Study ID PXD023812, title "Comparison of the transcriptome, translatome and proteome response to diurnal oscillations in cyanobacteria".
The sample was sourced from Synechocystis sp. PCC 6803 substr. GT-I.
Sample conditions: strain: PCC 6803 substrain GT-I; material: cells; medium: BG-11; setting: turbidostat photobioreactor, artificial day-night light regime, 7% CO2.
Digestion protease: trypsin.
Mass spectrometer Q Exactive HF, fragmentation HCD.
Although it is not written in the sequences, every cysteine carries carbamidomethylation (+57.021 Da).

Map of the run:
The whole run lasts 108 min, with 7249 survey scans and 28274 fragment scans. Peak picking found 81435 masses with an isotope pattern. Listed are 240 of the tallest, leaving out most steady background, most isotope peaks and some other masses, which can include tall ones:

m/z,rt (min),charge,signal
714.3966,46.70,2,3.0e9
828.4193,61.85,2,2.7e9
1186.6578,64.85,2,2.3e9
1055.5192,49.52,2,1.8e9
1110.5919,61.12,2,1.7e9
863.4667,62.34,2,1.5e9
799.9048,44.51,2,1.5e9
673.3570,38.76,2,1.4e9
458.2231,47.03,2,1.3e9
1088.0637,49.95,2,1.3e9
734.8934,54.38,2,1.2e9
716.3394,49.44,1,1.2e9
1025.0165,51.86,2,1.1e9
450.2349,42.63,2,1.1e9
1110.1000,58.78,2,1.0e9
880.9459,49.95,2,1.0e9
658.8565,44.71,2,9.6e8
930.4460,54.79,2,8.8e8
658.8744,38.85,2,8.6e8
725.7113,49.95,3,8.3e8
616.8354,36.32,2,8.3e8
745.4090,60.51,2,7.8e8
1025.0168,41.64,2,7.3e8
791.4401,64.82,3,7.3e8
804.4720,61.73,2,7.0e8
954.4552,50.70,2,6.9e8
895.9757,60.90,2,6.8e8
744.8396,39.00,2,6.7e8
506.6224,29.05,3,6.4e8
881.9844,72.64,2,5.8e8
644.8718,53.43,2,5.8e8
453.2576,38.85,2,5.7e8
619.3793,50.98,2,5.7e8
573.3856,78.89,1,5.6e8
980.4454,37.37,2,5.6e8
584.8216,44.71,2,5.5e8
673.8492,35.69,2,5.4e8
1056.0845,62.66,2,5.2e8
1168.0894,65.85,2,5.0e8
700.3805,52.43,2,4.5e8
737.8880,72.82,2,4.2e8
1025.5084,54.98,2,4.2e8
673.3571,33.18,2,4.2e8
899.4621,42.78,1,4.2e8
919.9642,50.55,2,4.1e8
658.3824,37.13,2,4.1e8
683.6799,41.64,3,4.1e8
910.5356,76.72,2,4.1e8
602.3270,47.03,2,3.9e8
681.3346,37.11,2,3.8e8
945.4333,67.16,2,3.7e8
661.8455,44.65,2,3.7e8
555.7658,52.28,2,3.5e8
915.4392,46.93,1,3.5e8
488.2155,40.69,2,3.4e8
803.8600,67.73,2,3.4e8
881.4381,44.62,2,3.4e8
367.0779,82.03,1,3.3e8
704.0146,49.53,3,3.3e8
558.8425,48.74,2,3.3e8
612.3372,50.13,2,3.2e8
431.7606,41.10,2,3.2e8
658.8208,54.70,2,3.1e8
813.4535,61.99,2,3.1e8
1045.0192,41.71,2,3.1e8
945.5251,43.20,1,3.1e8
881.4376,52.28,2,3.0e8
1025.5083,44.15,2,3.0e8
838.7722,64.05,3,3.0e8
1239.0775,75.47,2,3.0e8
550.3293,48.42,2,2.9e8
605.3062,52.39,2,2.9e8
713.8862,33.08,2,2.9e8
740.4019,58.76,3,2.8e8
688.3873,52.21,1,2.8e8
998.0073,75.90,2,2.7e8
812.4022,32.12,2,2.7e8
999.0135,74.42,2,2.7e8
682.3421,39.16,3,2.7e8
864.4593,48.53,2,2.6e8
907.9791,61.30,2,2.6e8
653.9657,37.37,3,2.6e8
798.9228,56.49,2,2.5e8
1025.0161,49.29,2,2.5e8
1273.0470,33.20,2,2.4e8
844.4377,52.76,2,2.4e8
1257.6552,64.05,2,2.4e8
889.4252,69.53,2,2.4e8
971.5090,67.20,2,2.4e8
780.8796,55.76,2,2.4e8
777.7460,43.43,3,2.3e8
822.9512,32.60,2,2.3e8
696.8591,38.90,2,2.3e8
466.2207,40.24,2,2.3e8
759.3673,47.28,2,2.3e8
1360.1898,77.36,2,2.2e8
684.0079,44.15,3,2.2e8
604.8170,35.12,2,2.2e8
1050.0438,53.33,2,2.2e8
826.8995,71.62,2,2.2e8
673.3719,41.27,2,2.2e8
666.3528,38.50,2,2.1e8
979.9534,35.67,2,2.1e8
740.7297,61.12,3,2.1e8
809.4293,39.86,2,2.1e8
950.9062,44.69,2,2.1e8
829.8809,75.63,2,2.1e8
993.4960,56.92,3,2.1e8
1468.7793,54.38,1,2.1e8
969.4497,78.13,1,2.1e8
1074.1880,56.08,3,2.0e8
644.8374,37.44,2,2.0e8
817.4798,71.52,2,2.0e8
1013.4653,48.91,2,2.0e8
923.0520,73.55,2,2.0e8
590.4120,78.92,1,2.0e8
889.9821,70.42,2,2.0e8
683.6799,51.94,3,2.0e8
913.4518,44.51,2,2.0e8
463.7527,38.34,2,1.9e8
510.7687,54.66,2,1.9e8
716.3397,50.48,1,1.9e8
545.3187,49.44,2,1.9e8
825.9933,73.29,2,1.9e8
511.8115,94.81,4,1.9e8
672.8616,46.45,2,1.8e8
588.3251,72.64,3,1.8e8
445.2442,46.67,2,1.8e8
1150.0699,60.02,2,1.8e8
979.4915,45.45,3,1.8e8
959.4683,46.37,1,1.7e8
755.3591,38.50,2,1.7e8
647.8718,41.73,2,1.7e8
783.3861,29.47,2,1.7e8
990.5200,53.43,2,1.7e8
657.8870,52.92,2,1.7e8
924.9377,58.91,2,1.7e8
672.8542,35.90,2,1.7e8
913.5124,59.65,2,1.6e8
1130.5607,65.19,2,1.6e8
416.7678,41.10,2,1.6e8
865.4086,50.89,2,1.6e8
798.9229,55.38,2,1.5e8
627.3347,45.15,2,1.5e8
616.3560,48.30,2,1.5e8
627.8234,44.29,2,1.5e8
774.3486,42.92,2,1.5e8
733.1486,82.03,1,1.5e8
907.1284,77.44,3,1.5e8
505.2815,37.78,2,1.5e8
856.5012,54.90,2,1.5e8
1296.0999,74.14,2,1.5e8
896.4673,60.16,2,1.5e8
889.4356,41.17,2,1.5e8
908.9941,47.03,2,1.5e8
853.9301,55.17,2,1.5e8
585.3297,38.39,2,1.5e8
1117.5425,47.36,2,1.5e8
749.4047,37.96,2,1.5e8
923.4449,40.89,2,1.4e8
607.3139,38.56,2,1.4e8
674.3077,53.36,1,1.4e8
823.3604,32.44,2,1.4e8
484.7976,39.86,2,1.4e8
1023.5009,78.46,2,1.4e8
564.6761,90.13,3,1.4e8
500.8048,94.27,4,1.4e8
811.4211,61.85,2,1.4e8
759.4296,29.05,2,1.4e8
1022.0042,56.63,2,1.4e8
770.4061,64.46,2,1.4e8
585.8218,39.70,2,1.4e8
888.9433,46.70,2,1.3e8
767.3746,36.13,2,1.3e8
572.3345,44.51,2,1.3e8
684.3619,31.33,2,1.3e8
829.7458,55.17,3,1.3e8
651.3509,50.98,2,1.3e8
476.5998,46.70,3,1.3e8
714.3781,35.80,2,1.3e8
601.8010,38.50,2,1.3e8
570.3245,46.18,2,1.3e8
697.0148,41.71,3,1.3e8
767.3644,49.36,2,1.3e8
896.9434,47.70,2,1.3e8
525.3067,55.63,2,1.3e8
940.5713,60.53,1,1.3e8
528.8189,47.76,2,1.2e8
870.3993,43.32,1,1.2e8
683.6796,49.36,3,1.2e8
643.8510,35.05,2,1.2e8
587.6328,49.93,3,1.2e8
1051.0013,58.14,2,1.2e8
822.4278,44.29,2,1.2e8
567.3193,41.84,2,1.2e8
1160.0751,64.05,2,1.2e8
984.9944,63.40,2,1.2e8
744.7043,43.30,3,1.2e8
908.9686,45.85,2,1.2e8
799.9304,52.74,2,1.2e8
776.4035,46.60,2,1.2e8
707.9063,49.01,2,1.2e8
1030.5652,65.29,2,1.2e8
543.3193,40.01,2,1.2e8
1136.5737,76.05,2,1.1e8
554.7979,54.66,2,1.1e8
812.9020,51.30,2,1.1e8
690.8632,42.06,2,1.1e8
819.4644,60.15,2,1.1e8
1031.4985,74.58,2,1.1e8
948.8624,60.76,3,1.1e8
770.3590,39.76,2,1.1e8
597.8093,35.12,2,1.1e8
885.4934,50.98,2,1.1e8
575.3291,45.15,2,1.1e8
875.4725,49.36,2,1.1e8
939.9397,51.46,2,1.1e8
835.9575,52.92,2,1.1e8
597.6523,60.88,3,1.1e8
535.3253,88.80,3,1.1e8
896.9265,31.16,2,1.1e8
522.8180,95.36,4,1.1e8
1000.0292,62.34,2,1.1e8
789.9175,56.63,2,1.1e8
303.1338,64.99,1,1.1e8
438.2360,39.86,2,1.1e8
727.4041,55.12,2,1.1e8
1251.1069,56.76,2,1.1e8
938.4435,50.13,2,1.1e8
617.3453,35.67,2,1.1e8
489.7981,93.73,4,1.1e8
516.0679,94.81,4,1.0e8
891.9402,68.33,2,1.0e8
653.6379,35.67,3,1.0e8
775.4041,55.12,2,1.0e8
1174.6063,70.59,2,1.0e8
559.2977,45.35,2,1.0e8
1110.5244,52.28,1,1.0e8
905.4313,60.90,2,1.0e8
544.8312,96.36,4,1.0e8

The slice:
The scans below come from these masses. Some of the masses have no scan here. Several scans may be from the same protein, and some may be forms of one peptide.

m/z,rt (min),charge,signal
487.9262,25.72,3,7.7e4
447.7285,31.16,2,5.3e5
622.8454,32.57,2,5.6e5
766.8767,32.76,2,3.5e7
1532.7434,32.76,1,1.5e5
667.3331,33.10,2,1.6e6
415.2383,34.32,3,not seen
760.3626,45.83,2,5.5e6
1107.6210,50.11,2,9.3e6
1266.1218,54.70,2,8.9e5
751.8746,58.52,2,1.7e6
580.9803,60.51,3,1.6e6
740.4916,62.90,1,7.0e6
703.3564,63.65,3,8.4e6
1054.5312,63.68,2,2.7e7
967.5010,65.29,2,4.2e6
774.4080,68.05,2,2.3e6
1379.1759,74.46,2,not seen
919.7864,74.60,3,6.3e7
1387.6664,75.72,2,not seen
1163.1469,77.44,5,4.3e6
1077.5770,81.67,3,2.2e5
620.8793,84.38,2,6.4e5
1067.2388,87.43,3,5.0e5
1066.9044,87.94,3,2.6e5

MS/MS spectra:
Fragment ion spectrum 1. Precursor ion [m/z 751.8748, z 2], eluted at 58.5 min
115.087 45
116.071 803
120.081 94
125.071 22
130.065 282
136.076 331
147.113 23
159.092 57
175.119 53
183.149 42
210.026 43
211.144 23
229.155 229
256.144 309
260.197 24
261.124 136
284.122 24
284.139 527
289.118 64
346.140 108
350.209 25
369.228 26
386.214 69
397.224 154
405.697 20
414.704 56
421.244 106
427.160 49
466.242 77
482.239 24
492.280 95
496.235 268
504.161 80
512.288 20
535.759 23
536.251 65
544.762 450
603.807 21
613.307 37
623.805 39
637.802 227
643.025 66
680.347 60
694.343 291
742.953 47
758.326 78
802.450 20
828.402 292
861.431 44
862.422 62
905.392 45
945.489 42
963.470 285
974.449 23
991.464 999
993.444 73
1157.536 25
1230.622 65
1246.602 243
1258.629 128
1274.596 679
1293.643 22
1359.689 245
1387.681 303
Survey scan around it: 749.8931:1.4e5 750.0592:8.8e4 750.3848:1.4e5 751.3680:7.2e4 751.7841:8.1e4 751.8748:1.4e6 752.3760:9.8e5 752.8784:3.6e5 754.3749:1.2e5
Annotated peaks: 116.071: y1, 229.155: y2, 512.288: y4, 466.242: b4, 613.307: b5, 828.402: b7, 414.704: b7(2+), 991.464: b8, 496.235: b8(2+), 544.762: b9(2+), 1274.596: b10, 637.802: b10(2+), 1387.681: b11, 694.343: b11(2+), 211.144: y2-H2O, 397.224: y3-H2O, 405.697: b7-H2O(2+), 535.759: b9-H2O(2+), 536.251: b9-NH3(2+), 963.470: a8, 1246.602: a10, 1359.689: a11, 256.144: internal PW-CO, 261.124: internal YP, 284.139: internal PW, 120.081: imm F, 136.076: imm Y, 159.092: imm W
Candidate peptides:
- RPPDFSQYPWLP [99%]
From: 1,4-dihydroxy-2-naphthoyl-CoA synthase (menB, P73495)

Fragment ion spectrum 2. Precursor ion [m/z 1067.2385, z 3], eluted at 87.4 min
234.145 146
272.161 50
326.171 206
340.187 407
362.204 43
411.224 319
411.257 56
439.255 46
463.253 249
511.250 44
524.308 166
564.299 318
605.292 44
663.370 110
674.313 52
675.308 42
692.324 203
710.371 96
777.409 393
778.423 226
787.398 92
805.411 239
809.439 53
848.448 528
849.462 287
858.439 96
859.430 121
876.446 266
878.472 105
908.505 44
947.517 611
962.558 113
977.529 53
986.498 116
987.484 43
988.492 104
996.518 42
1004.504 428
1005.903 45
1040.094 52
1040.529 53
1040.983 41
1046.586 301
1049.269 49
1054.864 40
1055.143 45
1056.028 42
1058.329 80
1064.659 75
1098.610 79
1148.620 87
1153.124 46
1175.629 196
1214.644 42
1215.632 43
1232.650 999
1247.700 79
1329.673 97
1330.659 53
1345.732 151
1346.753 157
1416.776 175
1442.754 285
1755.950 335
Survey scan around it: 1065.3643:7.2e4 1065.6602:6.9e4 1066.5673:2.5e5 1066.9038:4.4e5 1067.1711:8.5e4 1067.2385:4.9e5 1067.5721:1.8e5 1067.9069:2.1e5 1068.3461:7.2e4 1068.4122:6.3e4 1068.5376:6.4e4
Annotated peaks: 234.145: y2, 362.204: y3, 463.253: y4, 564.299: y5, 663.370: y6, 777.409: y7, 848.448: y8, 947.517: y9, 1046.586: y10, 1175.629: y11, 1232.650: y12, 1345.732: y13, 1416.776: y14, 1755.950: y17, 878.472: y17(2+), 272.161: b3, 692.324: b6, 805.411: b7, 876.446: b8, 1004.504: b9, 1329.673: b12, 1442.754: b13, 1214.644: y12-H2O, 1215.632: y12-NH3, 1153.124: y22-NH3(2+), 511.250: b5-H2O, 674.313: b6-H2O, 787.398: b7-H2O, 858.439: b8-H2O, 986.498: b9-H2O, 987.484: b9-NH3, 326.171: internal PDL, 340.187: internal PLE, 411.224: internal PLEA, 439.255: internal PDLL, 524.308: internal PLEAI, 988.492: b9-NH3 iso1
Candidate peptides:
- SALEQYLAQPDLLPLEAIGEVVANVTTQSK at M+2 [99%]
From: Slr0937 protein (slr0937, P74302)

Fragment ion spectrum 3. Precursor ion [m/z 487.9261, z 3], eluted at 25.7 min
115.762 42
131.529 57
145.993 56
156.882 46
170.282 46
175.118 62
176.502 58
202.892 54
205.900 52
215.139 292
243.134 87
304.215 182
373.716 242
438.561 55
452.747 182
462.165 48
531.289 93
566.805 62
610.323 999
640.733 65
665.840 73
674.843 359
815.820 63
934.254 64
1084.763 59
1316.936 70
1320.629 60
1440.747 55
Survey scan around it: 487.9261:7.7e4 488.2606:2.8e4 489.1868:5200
Annotated peaks: 175.118: y1, 373.716: y7(2+), 531.289: y10(2+), 566.805: y11(2+), 610.323: y12(2+), 674.843: y13(2+), 243.134: b2, 665.840: y13-H2O(2+), 215.139: a2
Candidate peptides:
- LESATVDSLGSARR [90%]
From: Chaperonin GroEL 1 (groEL1, Q05972)

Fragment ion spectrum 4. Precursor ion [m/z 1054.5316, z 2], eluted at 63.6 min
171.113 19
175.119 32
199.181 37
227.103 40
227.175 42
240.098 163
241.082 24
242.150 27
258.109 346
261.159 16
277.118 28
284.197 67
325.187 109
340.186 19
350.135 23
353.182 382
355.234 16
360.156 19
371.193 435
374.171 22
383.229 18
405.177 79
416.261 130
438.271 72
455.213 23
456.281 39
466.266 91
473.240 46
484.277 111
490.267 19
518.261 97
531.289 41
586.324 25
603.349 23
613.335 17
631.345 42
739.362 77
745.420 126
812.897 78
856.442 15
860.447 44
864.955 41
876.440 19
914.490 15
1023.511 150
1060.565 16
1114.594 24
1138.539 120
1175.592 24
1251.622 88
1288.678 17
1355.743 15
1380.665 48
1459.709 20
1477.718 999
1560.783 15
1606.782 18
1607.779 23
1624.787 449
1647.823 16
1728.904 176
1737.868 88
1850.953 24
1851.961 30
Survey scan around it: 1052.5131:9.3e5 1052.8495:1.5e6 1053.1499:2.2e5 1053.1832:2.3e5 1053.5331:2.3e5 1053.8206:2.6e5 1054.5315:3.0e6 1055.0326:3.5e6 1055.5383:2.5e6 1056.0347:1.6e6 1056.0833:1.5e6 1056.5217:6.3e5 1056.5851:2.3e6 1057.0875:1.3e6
Annotated peaks: 175.119: y1, 416.261: y3, 531.289: y4, 745.420: y6, 860.447: y7, 1023.511: y8, 1138.539: y9, 1251.622: y10, 1380.665: y11, 1477.718: y12, 739.362: y12(2+), 1624.787: y13, 812.897: y13(2+), 1737.868: y14, 1850.953: y15, 258.109: b2, 371.193: b3, 484.277: b4, 631.345: b5, 1459.709: y12-H2O, 1606.782: y13-H2O, 240.098: b2-H2O, 241.082: b2-NH3, 353.182: b3-H2O, 466.266: b4-H2O, 613.335: b5-H2O, 456.281: a4, 603.349: a5, 199.181: internal LI-CO, 227.103: internal PE, 227.175: internal LI, 242.150: internal QL, 261.159: internal IF, 340.186: internal PEI, 355.234: internal QLI, 374.171: internal FPE, 455.213: internal PEID, 1607.779: y13-H2O iso1, 1851.961: y15 iso1
Candidate peptides:
- EQLIFPEIDYDTIDQIR [99%]
From: Large ribosomal subunit protein uL5 (rplE, P73308)

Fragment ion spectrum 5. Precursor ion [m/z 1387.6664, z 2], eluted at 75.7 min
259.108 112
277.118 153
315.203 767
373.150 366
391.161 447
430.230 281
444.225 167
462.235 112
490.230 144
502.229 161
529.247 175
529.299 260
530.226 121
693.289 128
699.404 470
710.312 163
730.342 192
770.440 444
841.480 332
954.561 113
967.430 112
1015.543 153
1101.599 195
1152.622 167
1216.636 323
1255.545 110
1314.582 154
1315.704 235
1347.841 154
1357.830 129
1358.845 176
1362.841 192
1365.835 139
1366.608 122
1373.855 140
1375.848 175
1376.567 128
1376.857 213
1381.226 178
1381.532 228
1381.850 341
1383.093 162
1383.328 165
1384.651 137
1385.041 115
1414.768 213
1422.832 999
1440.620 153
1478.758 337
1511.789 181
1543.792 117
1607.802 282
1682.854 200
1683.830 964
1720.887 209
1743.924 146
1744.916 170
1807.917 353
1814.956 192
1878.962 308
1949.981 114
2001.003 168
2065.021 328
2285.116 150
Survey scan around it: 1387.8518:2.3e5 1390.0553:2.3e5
Annotated peaks: 315.203: y3, 430.230: y4, 529.299: y5, 699.404: y7, 770.440: y8, 841.480: y9, 954.561: y10, 1101.599: y11, 1216.636: y12, 1315.704: y13, 1478.758: y14, 1607.802: y15, 1720.887: y16, 1807.917: y17, 1878.962: y18, 1949.981: y19, 2065.021: y20, 2285.116: y22, 277.118: b2, 391.161: b3, 490.230: b4, 710.312: b6, 1152.622: y12-CH4SO, 1414.768: y14-CH4SO, 1743.924: y17-CH4SO, 1814.956: y18-CH4SO, 259.108: b2-H2O, 373.150: b3-H2O, 529.247: b5-H2O, 530.226: b5-NH3, 693.289: b6-NH3, 462.235: a4, 1744.916: y17-CH4SO iso1
Candidate peptides:
- EFNVGYN(+0.98)AASLEYVDM(+15.99)LAAGIVDPAK [98%]
From: Chaperonin GroEL 1 (groEL1, Q05972)

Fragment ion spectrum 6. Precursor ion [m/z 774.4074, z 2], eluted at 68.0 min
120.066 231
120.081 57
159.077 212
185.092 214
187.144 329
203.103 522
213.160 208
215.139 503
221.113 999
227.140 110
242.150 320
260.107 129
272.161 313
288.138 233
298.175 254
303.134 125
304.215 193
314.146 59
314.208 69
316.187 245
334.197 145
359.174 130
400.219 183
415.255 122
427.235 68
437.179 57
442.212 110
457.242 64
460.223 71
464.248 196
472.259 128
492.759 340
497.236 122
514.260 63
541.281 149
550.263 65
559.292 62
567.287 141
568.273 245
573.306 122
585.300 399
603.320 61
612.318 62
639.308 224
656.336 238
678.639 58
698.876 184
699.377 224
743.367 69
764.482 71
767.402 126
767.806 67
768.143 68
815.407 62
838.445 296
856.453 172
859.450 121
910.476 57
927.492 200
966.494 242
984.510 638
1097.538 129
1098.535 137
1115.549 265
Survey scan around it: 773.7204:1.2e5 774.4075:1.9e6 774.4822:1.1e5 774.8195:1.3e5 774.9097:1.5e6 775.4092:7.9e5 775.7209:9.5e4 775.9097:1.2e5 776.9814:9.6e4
Annotated peaks: 120.066: y1, 221.113: y2, 334.197: y3, 159.077: b2, 272.161: b3, 400.219: b4, 514.260: b5, 585.300: b6, 656.336: b7, 743.367: b8, 856.453: b9, 927.492: b10, 984.510: b11, 1115.549: b12, 203.103: y2-H2O, 316.187: y3-H2O, 415.255: y4-H2O, 603.320: y6-H2O, 497.236: b5-NH3, 567.287: b6-H2O, 568.273: b6-NH3, 639.308: b7-NH3, 838.445: b9-H2O, 966.494: b11-H2O, 1097.538: b12-H2O, 1098.535: b12-NH3, 187.144: internal LT-CO, 213.160: internal VL, 215.139: internal LT, 242.150: internal LQ, 260.107: internal AGM, 288.138: internal GMV, 314.146: internal QNA, 314.208: internal VLT, 359.174: internal AGMV
Candidate peptides:
- SALQNAASIAGMVLTT [99%]
From: Chaperonin GroEL 1 (groEL1, Q05972) (or a close relative)

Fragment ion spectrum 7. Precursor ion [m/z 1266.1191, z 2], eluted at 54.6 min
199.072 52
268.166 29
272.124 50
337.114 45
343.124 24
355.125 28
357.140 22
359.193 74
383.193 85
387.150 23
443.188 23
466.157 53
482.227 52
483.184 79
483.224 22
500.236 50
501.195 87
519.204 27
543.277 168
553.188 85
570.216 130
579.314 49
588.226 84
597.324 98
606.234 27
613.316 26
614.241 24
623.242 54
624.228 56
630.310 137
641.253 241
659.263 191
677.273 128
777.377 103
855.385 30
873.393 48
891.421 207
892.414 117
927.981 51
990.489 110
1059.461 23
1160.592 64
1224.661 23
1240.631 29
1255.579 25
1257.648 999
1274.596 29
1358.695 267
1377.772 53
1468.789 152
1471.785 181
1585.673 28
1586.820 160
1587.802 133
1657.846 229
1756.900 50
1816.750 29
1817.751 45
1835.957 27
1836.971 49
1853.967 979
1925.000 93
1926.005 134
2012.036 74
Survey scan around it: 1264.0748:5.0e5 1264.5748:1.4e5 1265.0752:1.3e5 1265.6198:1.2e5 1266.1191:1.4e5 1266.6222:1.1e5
Annotated peaks: 359.193: y3, 543.277: y5, 630.310: y6, 777.377: y7, 891.421: y8, 990.489: y9, 1160.592: y11, 1257.648: y12, 1358.695: y13, 1471.785: y14, 1657.846: y16, 1756.900: y17, 1853.967: y18, 1925.000: y19, 2012.036: y20, 519.204: b6, 606.234: b7, 677.273: b8, 873.393: b10, 1059.461: b12, 1240.631: y12-NH3, 1835.957: y18-H2O, 343.124: b4-H2O, 501.195: b6-H2O, 588.226: b7-H2O, 659.263: b8-H2O, 855.385: b10-H2O, 1255.579: b14-H2O, 268.166: internal APV, 272.124: internal SPS, 383.193: internal PVAD, 597.324: internal PVADLT, 1836.971: y18-H2O iso1, 1926.005: y19 iso1
Candidate peptides:
- GSSESASAPVADLTPGLVNFSPSPDK at M+1 [99%]
From: Slr0937 protein (slr0937, P74302)

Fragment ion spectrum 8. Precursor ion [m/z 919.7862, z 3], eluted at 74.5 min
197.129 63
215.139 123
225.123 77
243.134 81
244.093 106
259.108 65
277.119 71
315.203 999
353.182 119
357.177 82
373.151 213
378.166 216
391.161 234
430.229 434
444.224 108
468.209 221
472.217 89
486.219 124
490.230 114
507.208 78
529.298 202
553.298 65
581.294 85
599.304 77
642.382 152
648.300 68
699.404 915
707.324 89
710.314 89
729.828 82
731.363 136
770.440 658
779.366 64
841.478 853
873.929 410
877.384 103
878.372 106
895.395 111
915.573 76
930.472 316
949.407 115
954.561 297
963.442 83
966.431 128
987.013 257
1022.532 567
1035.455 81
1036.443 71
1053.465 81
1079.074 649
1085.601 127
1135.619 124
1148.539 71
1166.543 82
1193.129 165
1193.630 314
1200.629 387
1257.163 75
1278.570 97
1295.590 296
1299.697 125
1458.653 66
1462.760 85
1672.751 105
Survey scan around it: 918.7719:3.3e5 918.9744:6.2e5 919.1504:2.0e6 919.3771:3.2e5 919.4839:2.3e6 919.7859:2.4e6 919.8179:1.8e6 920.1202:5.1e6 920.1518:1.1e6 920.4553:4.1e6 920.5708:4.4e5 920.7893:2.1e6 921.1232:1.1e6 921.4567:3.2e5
Against scan 5, the neutral mass is about 16.98 Da lighter. Shared peaks include scan 5's b6, y3, y4, y5, y7, y8, y9 and y10.
Annotated peaks: 315.203: y3, 430.229: y4, 529.298: y5, 642.382: y6, 699.404: y7, 770.440: y8, 841.478: y9, 954.561: y10, 1085.601: y11, 1200.629: y12, 1299.697: y13, 1462.760: y14, 277.119: b2, 391.161: b3, 490.230: b4, 710.314: b6, 895.395: b8, 966.431: b9, 1053.465: b10, 1166.543: b11, 1295.590: b12, 1458.653: b13, 1672.751: b15, 259.108: b2-H2O, 373.151: b3-H2O, 472.217: b4-H2O, 877.384: b8-H2O, 878.372: b8-NH3, 949.407: b9-NH3, 1035.455: b10-H2O, 1036.443: b10-NH3, 1148.539: b11-H2O, 1278.570: b12-NH3, 215.139: internal LE-CO, 225.123: internal LE-H2O, 243.134: internal LE, 378.166: internal YVD, 507.208: internal EYVD
Candidate peptides:
- EFNVGYNAASLEYVDMLAAGIVDPAK [99%]
From: Chaperonin GroEL 1 (groEL1, Q05972)

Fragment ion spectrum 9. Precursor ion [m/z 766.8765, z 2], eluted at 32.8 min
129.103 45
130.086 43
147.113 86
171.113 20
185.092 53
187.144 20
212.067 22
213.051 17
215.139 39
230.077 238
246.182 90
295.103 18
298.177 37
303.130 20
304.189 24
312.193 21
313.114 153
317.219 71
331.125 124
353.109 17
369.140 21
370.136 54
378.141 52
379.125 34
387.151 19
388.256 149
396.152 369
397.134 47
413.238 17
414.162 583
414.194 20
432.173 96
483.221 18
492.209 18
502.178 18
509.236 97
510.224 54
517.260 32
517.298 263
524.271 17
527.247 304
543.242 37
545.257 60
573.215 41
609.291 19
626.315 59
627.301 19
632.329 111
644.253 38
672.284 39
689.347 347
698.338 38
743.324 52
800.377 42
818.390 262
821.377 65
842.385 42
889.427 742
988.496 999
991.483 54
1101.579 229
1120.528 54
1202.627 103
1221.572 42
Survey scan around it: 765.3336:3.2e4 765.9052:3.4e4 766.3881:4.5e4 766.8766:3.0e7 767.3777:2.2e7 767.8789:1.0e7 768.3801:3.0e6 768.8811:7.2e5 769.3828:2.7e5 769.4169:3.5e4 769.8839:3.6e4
Annotated peaks: 147.113: y1, 246.182: y2, 317.219: y3, 388.256: y4, 517.298: y5, 632.329: y6, 689.347: y7, 818.390: y8, 889.427: y9, 988.496: y10, 1101.579: y11, 1202.627: y12, 230.077: b2, 331.125: b3, 432.173: b4, 545.257: b5, 129.103: y1-H2O, 130.086: y1-NH3, 800.377: y8-H2O, 212.067: b2-H2O, 213.051: b2-NH3, 313.114: b3-H2O, 414.162: b4-H2O, 527.247: b5-H2O, 626.315: b6-H2O, 627.301: b6-NH3, 698.338: b7-NH3, 303.130: a3, 517.260: a5, 171.113: internal VA, 187.144: internal TI-CO, 215.139: internal TI, 387.151: internal N(+0.98)EAA, 413.238: internal IVAE
Candidate peptides:
- DNTTIVAEGN(+0.98)EAAVK [99%]
From: Chaperonin GroEL 1 (groEL1, Q05972)

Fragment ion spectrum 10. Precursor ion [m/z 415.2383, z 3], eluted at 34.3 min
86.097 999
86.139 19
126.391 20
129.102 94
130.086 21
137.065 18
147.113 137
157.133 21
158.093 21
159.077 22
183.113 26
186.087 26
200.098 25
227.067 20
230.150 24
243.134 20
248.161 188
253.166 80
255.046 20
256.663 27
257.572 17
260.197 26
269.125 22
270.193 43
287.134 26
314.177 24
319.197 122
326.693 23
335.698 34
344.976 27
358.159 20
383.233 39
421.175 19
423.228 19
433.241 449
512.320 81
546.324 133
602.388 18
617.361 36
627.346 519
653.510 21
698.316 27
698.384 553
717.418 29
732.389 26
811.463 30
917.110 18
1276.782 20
Annotated peaks: 147.113: y1, 248.161: y2, 319.197: y3, 433.241: y4, 546.324: y5, 617.361: y6, 732.389: y7, 270.193: b2, 512.320: b4, 256.663: b4(2+), 627.346: b5, 314.177: b5(2+), 698.384: b6, 811.463: b7, 129.102: y1-H2O, 130.086: y1-NH3, 230.150: y2-H2O, 253.166: b2-NH3, 158.093: internal NA-CO, 186.087: internal NA, 243.134: internal IE, 269.125: internal NAT-H2O, 287.134: internal NAT, 358.159: internal IED, 86.097: imm L/I
Candidate peptides:
- LRIEDALNATK [50%]
- LRLEDAINATK [50%]
From: Chaperonin GroEL 1 (groEL1, Q05972) (or a close relative)

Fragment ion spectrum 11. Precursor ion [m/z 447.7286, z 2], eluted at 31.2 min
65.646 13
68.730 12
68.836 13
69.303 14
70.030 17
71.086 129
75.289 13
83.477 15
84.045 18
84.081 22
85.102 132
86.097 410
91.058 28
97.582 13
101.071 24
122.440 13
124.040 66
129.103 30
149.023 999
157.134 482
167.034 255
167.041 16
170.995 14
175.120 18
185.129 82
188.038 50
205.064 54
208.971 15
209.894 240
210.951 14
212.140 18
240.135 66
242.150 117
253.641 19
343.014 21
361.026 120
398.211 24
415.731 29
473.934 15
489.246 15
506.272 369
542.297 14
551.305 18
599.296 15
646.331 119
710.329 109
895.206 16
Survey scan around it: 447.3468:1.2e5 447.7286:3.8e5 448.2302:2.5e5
Annotated peaks: 506.272: y4, 253.641: y4(2+), 710.329: y6, 185.129: b2, 242.150: b3, 489.246: y4-NH3, 646.331: y6-CH4SO, 157.134: a2, 415.731: prec-CH4SO(2+), 86.097: imm L/I
Candidate peptides:
- ALGM(+15.99)PFRS [90%]
From: Large ribosomal subunit protein uL5 (rplE, P73308)

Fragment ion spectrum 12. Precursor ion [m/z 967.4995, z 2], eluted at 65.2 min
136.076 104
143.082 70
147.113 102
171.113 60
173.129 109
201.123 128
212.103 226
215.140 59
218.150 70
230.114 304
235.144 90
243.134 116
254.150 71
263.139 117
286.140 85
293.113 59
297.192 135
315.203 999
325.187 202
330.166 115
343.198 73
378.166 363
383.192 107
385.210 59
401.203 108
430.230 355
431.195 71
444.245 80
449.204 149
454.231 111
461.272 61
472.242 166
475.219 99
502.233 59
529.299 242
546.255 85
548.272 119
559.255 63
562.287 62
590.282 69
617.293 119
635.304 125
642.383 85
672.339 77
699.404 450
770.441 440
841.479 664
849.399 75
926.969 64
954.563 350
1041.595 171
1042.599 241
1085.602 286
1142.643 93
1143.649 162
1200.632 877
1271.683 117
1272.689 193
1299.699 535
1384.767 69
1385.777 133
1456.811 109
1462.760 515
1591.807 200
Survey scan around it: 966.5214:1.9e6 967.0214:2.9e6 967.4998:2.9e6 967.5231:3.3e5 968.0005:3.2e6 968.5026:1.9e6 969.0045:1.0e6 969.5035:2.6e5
Relative to scan 8, the neutral mass is about 823.35 Da lighter. Recurring here: that scan's y7, y8, y9, y10, y11, y12, y13 and y14. Shifted by that mass: scan 8's b9 to 143.082 (b2 here), b10 to 230.114 (b3 here), b11 to 343.198 (b4 here), b12 to 472.242 (b5 here), b13 to 635.304 (b6 here).
Annotated peaks: 147.113: y1, 218.150: y2, 315.203: y3, 430.230: y4, 529.299: y5, 642.383: y6, 699.404: y7, 770.441: y8, 841.479: y9, 954.563: y10, 1085.602: y11, 1200.632: y12, 1299.699: y13, 1462.760: y14, 1591.807: y15, 143.082: b2, 230.114: b3, 343.198: b4, 472.242: b5, 635.304: b6, 849.399: b8, 201.123: y2-NH3, 297.192: y3-H2O, 212.103: b3-H2O, 325.187: b4-H2O, 454.231: b5-H2O, 617.293: b6-H2O, 444.245: a5, 171.113: internal GI, 215.140: internal LE-CO, 235.144: internal YV-CO, 243.134: internal LE, 263.139: internal YV, 293.113: internal EY, 330.166: internal SLE, 378.166: internal YVD, 383.192: internal VDPA, 385.210: internal GIVD, 401.203: internal ASLE, 431.195: internal DMLA, 136.076: imm Y
Candidate peptides:
- AASLEYVDMLAAGIVDPAK [99%]
From: Chaperonin GroEL 1 (groEL1, Q05972)

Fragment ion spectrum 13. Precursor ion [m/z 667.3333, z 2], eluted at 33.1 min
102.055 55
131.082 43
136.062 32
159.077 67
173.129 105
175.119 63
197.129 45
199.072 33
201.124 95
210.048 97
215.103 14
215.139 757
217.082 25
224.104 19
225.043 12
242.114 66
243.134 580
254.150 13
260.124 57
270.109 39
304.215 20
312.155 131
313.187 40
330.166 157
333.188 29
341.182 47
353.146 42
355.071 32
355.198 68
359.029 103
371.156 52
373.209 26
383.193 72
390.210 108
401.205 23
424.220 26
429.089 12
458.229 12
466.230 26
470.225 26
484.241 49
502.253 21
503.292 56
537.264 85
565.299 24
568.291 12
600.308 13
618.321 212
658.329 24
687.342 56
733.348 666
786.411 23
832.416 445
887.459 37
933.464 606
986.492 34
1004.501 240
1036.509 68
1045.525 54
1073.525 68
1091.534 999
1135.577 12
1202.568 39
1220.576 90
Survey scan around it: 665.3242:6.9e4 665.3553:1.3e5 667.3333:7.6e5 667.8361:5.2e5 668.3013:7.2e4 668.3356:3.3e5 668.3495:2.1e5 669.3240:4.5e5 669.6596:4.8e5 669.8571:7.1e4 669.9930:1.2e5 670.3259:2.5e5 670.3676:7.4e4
Annotated peaks: 175.119: y1, 333.188: y3, 390.210: y4, 503.292: y5, 618.321: y6, 733.348: y7, 832.416: y8, 933.464: y9, 1004.501: y10, 1091.534: y11, 1220.576: y12, 243.134: b2, 330.166: b3, 401.205: b4, 502.253: b5, 600.308: y6-H2O, 458.229: y9-H2O(2+), 986.492: y10-H2O, 1073.525: y11-H2O, 537.264: y11-H2O(2+), 1202.568: y12-H2O, 312.155: b3-H2O, 383.193: b4-H2O, 484.241: b5-H2O, 215.139: a2, 373.209: a4, 658.329: prec-H2O(2+), 131.082: internal SA-CO, 159.077: internal SA, 173.129: internal TV-CO, 199.072: internal ES-H2O, 201.124: internal TV, 215.103: internal VD, 217.082: internal ES, 242.114: internal SAT-H2O, 260.124: internal SAT, 102.055: imm E
Candidate peptides:
- LESATVDS(+27.99)LGSAR [90%]
From: Chaperonin GroEL 1 (groEL1, Q05972)

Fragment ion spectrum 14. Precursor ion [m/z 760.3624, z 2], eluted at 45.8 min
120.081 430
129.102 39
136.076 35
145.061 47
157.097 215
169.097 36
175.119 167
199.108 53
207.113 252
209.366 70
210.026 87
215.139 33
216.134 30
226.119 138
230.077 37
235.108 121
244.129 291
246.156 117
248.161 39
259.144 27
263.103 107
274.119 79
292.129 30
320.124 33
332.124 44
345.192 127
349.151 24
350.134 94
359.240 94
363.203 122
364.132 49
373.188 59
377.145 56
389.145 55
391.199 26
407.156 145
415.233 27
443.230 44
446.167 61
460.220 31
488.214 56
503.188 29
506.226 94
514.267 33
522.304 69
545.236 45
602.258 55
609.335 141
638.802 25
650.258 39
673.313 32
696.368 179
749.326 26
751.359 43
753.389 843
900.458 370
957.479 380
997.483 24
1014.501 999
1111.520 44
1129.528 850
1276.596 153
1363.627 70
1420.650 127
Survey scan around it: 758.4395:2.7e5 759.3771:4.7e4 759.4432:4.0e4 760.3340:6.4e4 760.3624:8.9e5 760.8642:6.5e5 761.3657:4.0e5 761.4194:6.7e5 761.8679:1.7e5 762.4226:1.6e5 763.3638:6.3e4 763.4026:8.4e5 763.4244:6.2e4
Annotated peaks: 175.119: y1, 246.156: y2, 359.240: y3, 522.304: y4, 609.335: y5, 696.368: y6, 753.389: y7, 900.458: y8, 957.479: y9, 1014.501: y10, 1129.528: y11, 1276.596: y12, 638.802: y12(2+), 1363.627: y13, 1420.650: y14, 157.097: b2, 244.129: b3, 391.199: b4, 506.226: b5, 997.483: y10-NH3, 1111.520: y11-H2O, 673.313: y13-H2O(2+), 226.119: b3-H2O, 373.188: b4-H2O, 488.214: b5-H2O, 545.236: b6-H2O, 602.258: b7-H2O, 749.326: b8-H2O, 129.102: a2, 216.134: a3, 363.203: a4, 751.359: prec-H2O(2+), 145.061: internal GS, 207.113: internal SF-CO, 230.077: internal DGG, 235.108: internal SF, 263.103: internal FD, 274.119: internal GSF-H2O, 292.129: internal GSF, 320.124: internal FDG, 332.124: internal SFD-H2O, 349.151: internal GFGS, 350.134: internal SFD, 377.145: internal FDGG, 407.156: internal GSFD, 120.081: imm F, 136.076: imm Y
Candidate peptides:
- VGSFDGGFGSSYLAR [99%]
From: 1,4-dihydroxy-2-naphthoyl-CoA synthase (menB, P73495)

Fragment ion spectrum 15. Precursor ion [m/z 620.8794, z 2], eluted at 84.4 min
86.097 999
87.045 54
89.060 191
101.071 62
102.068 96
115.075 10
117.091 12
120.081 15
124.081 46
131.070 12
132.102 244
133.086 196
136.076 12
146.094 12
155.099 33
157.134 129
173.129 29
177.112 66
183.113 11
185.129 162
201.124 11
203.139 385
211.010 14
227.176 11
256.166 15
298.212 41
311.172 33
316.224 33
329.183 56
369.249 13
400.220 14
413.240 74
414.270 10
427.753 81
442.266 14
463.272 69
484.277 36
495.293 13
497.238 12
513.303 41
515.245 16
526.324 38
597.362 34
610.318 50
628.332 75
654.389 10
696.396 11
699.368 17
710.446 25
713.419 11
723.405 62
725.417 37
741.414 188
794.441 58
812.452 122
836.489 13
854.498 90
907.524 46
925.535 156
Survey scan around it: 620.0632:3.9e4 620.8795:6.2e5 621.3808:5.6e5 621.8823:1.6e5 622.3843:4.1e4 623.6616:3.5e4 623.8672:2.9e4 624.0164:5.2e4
Annotated peaks: 132.102: y1, 203.139: y2, 316.224: y3, 201.124: b2, 329.183: b3, 442.266: b4, 513.303: b5, 628.332: b6, 741.414: b7, 854.498: b8, 925.535: b9, 185.129: y2-H2O, 298.212: y3-H2O, 369.249: y4-H2O, 710.446: y7-H2O, 183.113: b2-H2O, 311.172: b3-H2O, 495.293: b5-H2O, 610.318: b6-H2O, 723.405: b7-H2O, 836.489: b8-H2O, 907.524: b9-H2O, 173.129: a2, 414.270: a4, 713.419: a7, 227.176: internal IL, 256.166: internal AIA, 400.220: internal SQLA, 413.240: internal LADI, 86.097: imm L/I, 101.071: imm Q
Candidate peptides:
- LSQLADILAIAL [99%]
From: Slr0458 protein (slr0458, P74697)

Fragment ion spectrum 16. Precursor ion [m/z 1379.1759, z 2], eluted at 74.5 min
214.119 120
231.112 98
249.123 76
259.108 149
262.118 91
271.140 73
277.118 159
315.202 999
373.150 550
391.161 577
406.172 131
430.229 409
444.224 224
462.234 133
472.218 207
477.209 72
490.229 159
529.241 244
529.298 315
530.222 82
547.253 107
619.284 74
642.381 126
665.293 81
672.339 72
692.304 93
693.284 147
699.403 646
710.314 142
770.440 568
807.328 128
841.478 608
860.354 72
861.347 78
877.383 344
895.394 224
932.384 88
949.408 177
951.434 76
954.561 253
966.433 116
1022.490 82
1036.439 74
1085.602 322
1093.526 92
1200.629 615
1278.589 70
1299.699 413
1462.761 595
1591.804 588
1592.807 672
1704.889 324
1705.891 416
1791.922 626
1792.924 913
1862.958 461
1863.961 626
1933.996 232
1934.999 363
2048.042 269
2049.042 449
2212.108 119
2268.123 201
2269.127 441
Same neutral mass as scan 8, at another charge and at about the same time. The peaks in common include that scan's y7, y8, y9, y10, y11, y12, y13 and y14.
Annotated peaks: 315.202: y3, 430.229: y4, 529.298: y5, 642.381: y6, 699.403: y7, 770.440: y8, 841.478: y9, 954.561: y10, 1085.602: y11, 1200.629: y12, 1299.699: y13, 1462.761: y14, 1591.804: y15, 1704.889: y16, 1791.922: y17, 1862.958: y18, 1933.996: y19, 2048.042: y20, 2268.123: y22, 277.118: b2, 391.161: b3, 490.229: b4, 547.253: b5, 710.314: b6, 895.394: b8, 966.433: b9, 259.108: b2-H2O, 373.150: b3-H2O, 472.218: b4-H2O, 529.241: b5-H2O, 530.222: b5-NH3, 692.304: b6-H2O, 693.284: b6-NH3, 807.328: b7-NH3, 877.383: b8-H2O, 949.408: b9-NH3, 1036.439: b10-NH3, 249.123: a2, 462.234: a4, 214.119: internal NV, 262.118: internal FN, 271.140: internal NVG, 406.172: internal GYNA, 1592.807: y15 iso1, 1705.891: y16 iso1, 1792.924: y17 iso1, 1863.961: y18 iso1, 1934.999: y19 iso1, 2049.042: y20 iso1, 2269.127: y22 iso1
Candidate peptides:
- EFNVGYNAASLEYVDMLAAGIVDPAK [99%]
From: Chaperonin GroEL 1 (groEL1, Q05972)

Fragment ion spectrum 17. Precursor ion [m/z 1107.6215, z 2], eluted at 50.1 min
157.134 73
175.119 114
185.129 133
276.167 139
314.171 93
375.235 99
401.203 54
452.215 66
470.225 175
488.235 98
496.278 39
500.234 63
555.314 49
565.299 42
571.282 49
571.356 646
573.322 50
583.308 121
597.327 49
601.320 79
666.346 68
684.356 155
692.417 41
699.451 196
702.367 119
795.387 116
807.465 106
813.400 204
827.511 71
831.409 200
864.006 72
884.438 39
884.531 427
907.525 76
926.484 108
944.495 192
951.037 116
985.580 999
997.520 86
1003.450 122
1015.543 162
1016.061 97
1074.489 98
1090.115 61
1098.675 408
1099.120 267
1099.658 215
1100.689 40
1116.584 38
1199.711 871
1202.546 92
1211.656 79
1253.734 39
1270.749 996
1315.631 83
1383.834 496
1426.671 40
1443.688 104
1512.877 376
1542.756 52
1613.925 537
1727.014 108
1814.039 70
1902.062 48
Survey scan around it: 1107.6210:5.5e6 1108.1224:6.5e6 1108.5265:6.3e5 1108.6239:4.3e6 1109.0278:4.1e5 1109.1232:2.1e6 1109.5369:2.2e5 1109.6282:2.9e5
Annotated peaks: 175.119: y1, 276.167: y2, 375.235: y3, 571.356: y5, 699.451: y6, 827.511: y7, 884.531: y8, 985.580: y9, 1199.711: y11, 1270.749: y12, 1383.834: y13, 692.417: y13(2+), 1512.877: y14, 1613.925: y15, 807.465: y15(2+), 1727.014: y16, 864.006: y16(2+), 1814.039: y17, 907.525: y17(2+), 951.037: y18(2+), 185.129: b2, 314.171: b3, 401.203: b4, 488.235: b5, 601.320: b6, 702.367: b7, 831.409: b8, 944.495: b9, 1116.584: b11, 470.225: b5-H2O, 583.308: b6-H2O, 684.356: b7-H2O, 813.400: b8-H2O, 926.484: b9-H2O, 997.520: b10-H2O, 1211.656: b12-H2O, 157.134: a2, 573.322: a6
Candidate peptides:
- ALESSLTELATITGQKPVVTR [99%]
From: Large ribosomal subunit protein uL5 (rplE, P73308)
Probably mixed in: SATGDELVQLQAPEDMNLER (2+, m/z 1108.53): 1003.450: y8, 1074.489: y9, 1202.546: y10, 1315.631: y11, 1443.688: y12, 1542.756: y13

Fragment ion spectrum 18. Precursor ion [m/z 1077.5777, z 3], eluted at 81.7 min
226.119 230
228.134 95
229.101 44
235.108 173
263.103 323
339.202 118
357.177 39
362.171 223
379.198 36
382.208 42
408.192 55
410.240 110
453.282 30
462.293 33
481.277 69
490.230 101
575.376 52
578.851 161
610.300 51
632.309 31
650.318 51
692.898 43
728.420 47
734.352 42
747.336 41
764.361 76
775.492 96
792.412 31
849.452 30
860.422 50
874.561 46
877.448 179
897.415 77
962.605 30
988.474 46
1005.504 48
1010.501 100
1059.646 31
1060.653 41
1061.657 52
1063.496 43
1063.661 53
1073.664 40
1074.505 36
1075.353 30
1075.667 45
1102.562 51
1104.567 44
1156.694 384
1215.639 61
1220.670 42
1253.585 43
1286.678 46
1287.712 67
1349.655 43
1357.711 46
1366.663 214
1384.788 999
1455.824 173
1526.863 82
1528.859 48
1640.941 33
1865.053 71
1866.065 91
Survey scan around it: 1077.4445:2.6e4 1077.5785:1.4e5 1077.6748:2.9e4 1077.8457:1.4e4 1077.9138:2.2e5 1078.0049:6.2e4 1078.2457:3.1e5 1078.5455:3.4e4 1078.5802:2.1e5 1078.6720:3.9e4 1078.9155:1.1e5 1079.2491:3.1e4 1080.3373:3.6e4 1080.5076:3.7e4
Annotated peaks: 462.293: y4, 575.376: y5, 775.492: y7, 874.561: y8, 1059.646: y10, 1156.694: y11, 578.851: y11(2+), 1384.788: y13, 692.898: y13(2+), 1455.824: y14, 728.420: y14(2+), 1526.863: y15, 1865.053: y18, 263.103: b2, 362.171: b3, 490.230: b4, 734.352: b6, 897.415: b7, 1010.501: b8, 1253.585: b10, 1366.663: b11, 235.108: a2, 226.119: internal QP, 228.134: internal VQ, 229.101: internal PM, 339.202: internal LPQ, 357.177: internal IEN, 382.208: internal PNAV, 408.192: internal PFY, 410.240: internal PQLA, 481.277: internal PQLAA, 610.300: internal PMPNAV, 650.318: internal PFYIE, 764.361: internal PFYIEN, 1060.653: y10 iso1, 1061.657: y10 iso2, 1866.065: y18 iso1
Candidate peptides:
- DFVQPFYIENLPQLAAPMPNAVTVLTTLK [99%]
From: Slr0458 protein (slr0458, P74697)

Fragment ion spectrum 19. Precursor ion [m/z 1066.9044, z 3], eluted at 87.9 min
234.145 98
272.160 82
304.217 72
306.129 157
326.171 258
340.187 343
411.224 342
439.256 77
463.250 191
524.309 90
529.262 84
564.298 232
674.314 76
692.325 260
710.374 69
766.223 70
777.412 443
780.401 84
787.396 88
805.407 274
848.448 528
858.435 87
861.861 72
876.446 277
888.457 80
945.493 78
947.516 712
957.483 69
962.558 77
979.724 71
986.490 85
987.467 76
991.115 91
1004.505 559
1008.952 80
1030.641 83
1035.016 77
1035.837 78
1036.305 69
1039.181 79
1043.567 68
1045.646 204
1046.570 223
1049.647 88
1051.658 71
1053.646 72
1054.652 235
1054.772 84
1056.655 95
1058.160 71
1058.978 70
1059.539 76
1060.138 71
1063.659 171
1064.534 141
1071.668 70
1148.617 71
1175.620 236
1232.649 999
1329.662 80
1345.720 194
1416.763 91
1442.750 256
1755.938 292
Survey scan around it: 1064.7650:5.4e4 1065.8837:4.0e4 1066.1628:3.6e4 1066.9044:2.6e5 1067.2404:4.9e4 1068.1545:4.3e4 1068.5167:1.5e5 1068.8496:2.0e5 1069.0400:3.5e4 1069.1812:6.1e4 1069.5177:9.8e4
Annotated peaks: 234.145: y2, 463.250: y4, 564.298: y5, 777.412: y7, 848.448: y8, 947.516: y9, 1175.620: y11, 1232.649: y12, 1345.720: y13, 1416.763: y14, 1755.938: y17, 272.160: b3, 529.262: b5, 692.325: b6, 805.407: b7, 876.446: b8, 1004.505: b9, 1329.662: b12, 1442.750: b13, 674.314: b6-H2O, 787.396: b7-H2O, 858.435: b8-H2O, 986.490: b9-H2O, 326.171: internal PDL, 340.187: internal PLE, 411.224: internal PLEA, 439.256: internal PDLL, 524.309: internal PLEAI
Candidate peptides:
- SALEQYLAQPDLLPLEAIGEVVANVTTQSK at M+1 [99%]
From: Slr0937 protein (slr0937, P74302)

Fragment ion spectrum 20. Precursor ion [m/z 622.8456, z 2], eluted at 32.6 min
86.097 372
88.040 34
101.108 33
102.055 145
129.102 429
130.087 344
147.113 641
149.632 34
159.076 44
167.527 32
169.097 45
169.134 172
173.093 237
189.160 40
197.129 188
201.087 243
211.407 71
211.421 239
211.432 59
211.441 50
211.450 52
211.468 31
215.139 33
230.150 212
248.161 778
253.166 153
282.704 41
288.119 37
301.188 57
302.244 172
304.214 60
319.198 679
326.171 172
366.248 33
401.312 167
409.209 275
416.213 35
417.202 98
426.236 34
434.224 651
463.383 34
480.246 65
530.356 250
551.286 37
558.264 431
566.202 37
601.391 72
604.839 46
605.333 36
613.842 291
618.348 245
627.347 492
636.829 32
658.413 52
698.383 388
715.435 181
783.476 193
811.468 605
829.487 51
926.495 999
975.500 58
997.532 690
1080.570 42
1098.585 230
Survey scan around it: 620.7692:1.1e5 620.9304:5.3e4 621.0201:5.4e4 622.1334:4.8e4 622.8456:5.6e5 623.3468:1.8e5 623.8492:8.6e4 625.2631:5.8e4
Annotated peaks: 147.113: y1, 248.161: y2, 319.198: y3, 434.224: y4, 618.348: y6, 975.500: y9, 627.347: b5, 698.383: b6, 811.468: b7, 926.495: b8, 997.532: b9, 1098.585: b10, 129.102: y1-H2O, 130.087: y1-NH3, 230.150: y2-H2O, 301.188: y3-H2O, 416.213: y4-H2O, 417.202: y4-NH3, 253.166: b2-NH3, 366.248: b3-NH3, 1080.570: b10-H2O, 783.476: a7, 613.842: prec-H2O(2+), 173.093: internal AT, 288.119: internal N(+0.98)AT, 86.097: imm L/I, 88.040: imm D, 101.108: imm K, 102.055: imm E
Candidate peptides:
- LRIEDALN(+0.98)ATK [50%]
- LRLEDAIN(+0.98)ATK [50%]
From: Chaperonin GroEL 1 (groEL1, Q05972) (or a close relative)

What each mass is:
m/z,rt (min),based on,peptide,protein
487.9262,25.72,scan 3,LESATVDSLGSARR,groEL1
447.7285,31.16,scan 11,ALGM(+15.99)PFRS,rplE
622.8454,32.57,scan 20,LRIEDALN(+0.98)ATK (I or L uncertain),groEL1 (or a close relative)
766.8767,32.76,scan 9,DNTTIVAEGN(+0.98)EAAVK,groEL1
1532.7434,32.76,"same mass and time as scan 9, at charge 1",DNTTIVAEGN(+0.98)EAAVK,groEL1
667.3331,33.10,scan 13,LESATVDS(+27.99)LGSAR,groEL1
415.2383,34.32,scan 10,LRIEDALNATK (I or L uncertain),groEL1 (or a close relative)
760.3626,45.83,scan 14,VGSFDGGFGSSYLAR,menB
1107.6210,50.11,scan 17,ALESSLTELATITGQKPVVTR,rplE
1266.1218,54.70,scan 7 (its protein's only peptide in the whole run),GSSESASAPVADLTPGLVNFSPSPDK at M+1,Slr0937 protein (P74302) (rests on one peptide)
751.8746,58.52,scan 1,RPPDFSQYPWLP,menB
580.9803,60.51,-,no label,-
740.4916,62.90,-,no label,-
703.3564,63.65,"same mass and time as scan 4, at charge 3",EQLIFPEIDYDTIDQIR,rplE
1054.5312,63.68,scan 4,EQLIFPEIDYDTIDQIR,rplE
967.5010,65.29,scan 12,AASLEYVDMLAAGIVDPAK,groEL1
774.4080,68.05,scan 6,SALQNAASIAGMVLTT,groEL1 (or a close relative)
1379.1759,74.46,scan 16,EFNVGYNAASLEYVDMLAAGIVDPAK,groEL1
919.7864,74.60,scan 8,EFNVGYNAASLEYVDMLAAGIVDPAK,groEL1
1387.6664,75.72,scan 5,EFNVGYN(+0.98)AASLEYVDM(+15.99)LAAGIVDPAK,groEL1
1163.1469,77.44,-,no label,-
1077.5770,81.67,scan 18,DFVQPFYIENLPQLAAPMPNAVTVLTTLK,Slr0458 protein (P74697)
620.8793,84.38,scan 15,LSQLADILAIAL,Slr0458 protein (P74697)
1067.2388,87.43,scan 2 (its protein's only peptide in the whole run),SALEQYLAQPDLLPLEAIGEVVANVTTQSK at M+2,Slr0937 protein (P74302) (rests on one peptide)
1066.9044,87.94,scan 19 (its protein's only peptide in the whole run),SALEQYLAQPDLLPLEAIGEVVANVTTQSK at M+1,Slr0937 protein (P74302) (rests on one peptide)

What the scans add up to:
- Scans 1 and 14: 2 peptides of 1,4-dihydroxy-2-naphthoyl-CoA synthase (menB, P73495). These scans cover residues 149-163 and 264-275 of its 275 residues.
- Scans 2, 7 and 19: 2 peptides of Slr0937 protein (slr0937, P74302). These scans cover residues 274-303 and 321-346 of its 417 residues.
- Scans 3, 5, 6, 8, 9, 10, 12, 13, 16 and 20: 7 peptides of Chaperonin GroEL 1 (groEL1, Q05972). These scans cover residues 308-321, 327-341, 392-402, 473-498 and 502-517 of its 541 residues. 2 of the peptides could also come from a close relative.
- Scans 4, 11 and 17: 3 peptides of Large ribosomal subunit protein uL5 (rplE, P73308). These scans cover residues 50-70, 135-151 and 173-180 of its 180 residues.
- Scans 15 and 18: 2 peptides of Slr0458 protein (slr0458, P74697). These scans cover residues 71-99 and 200-211 of its 211 residues.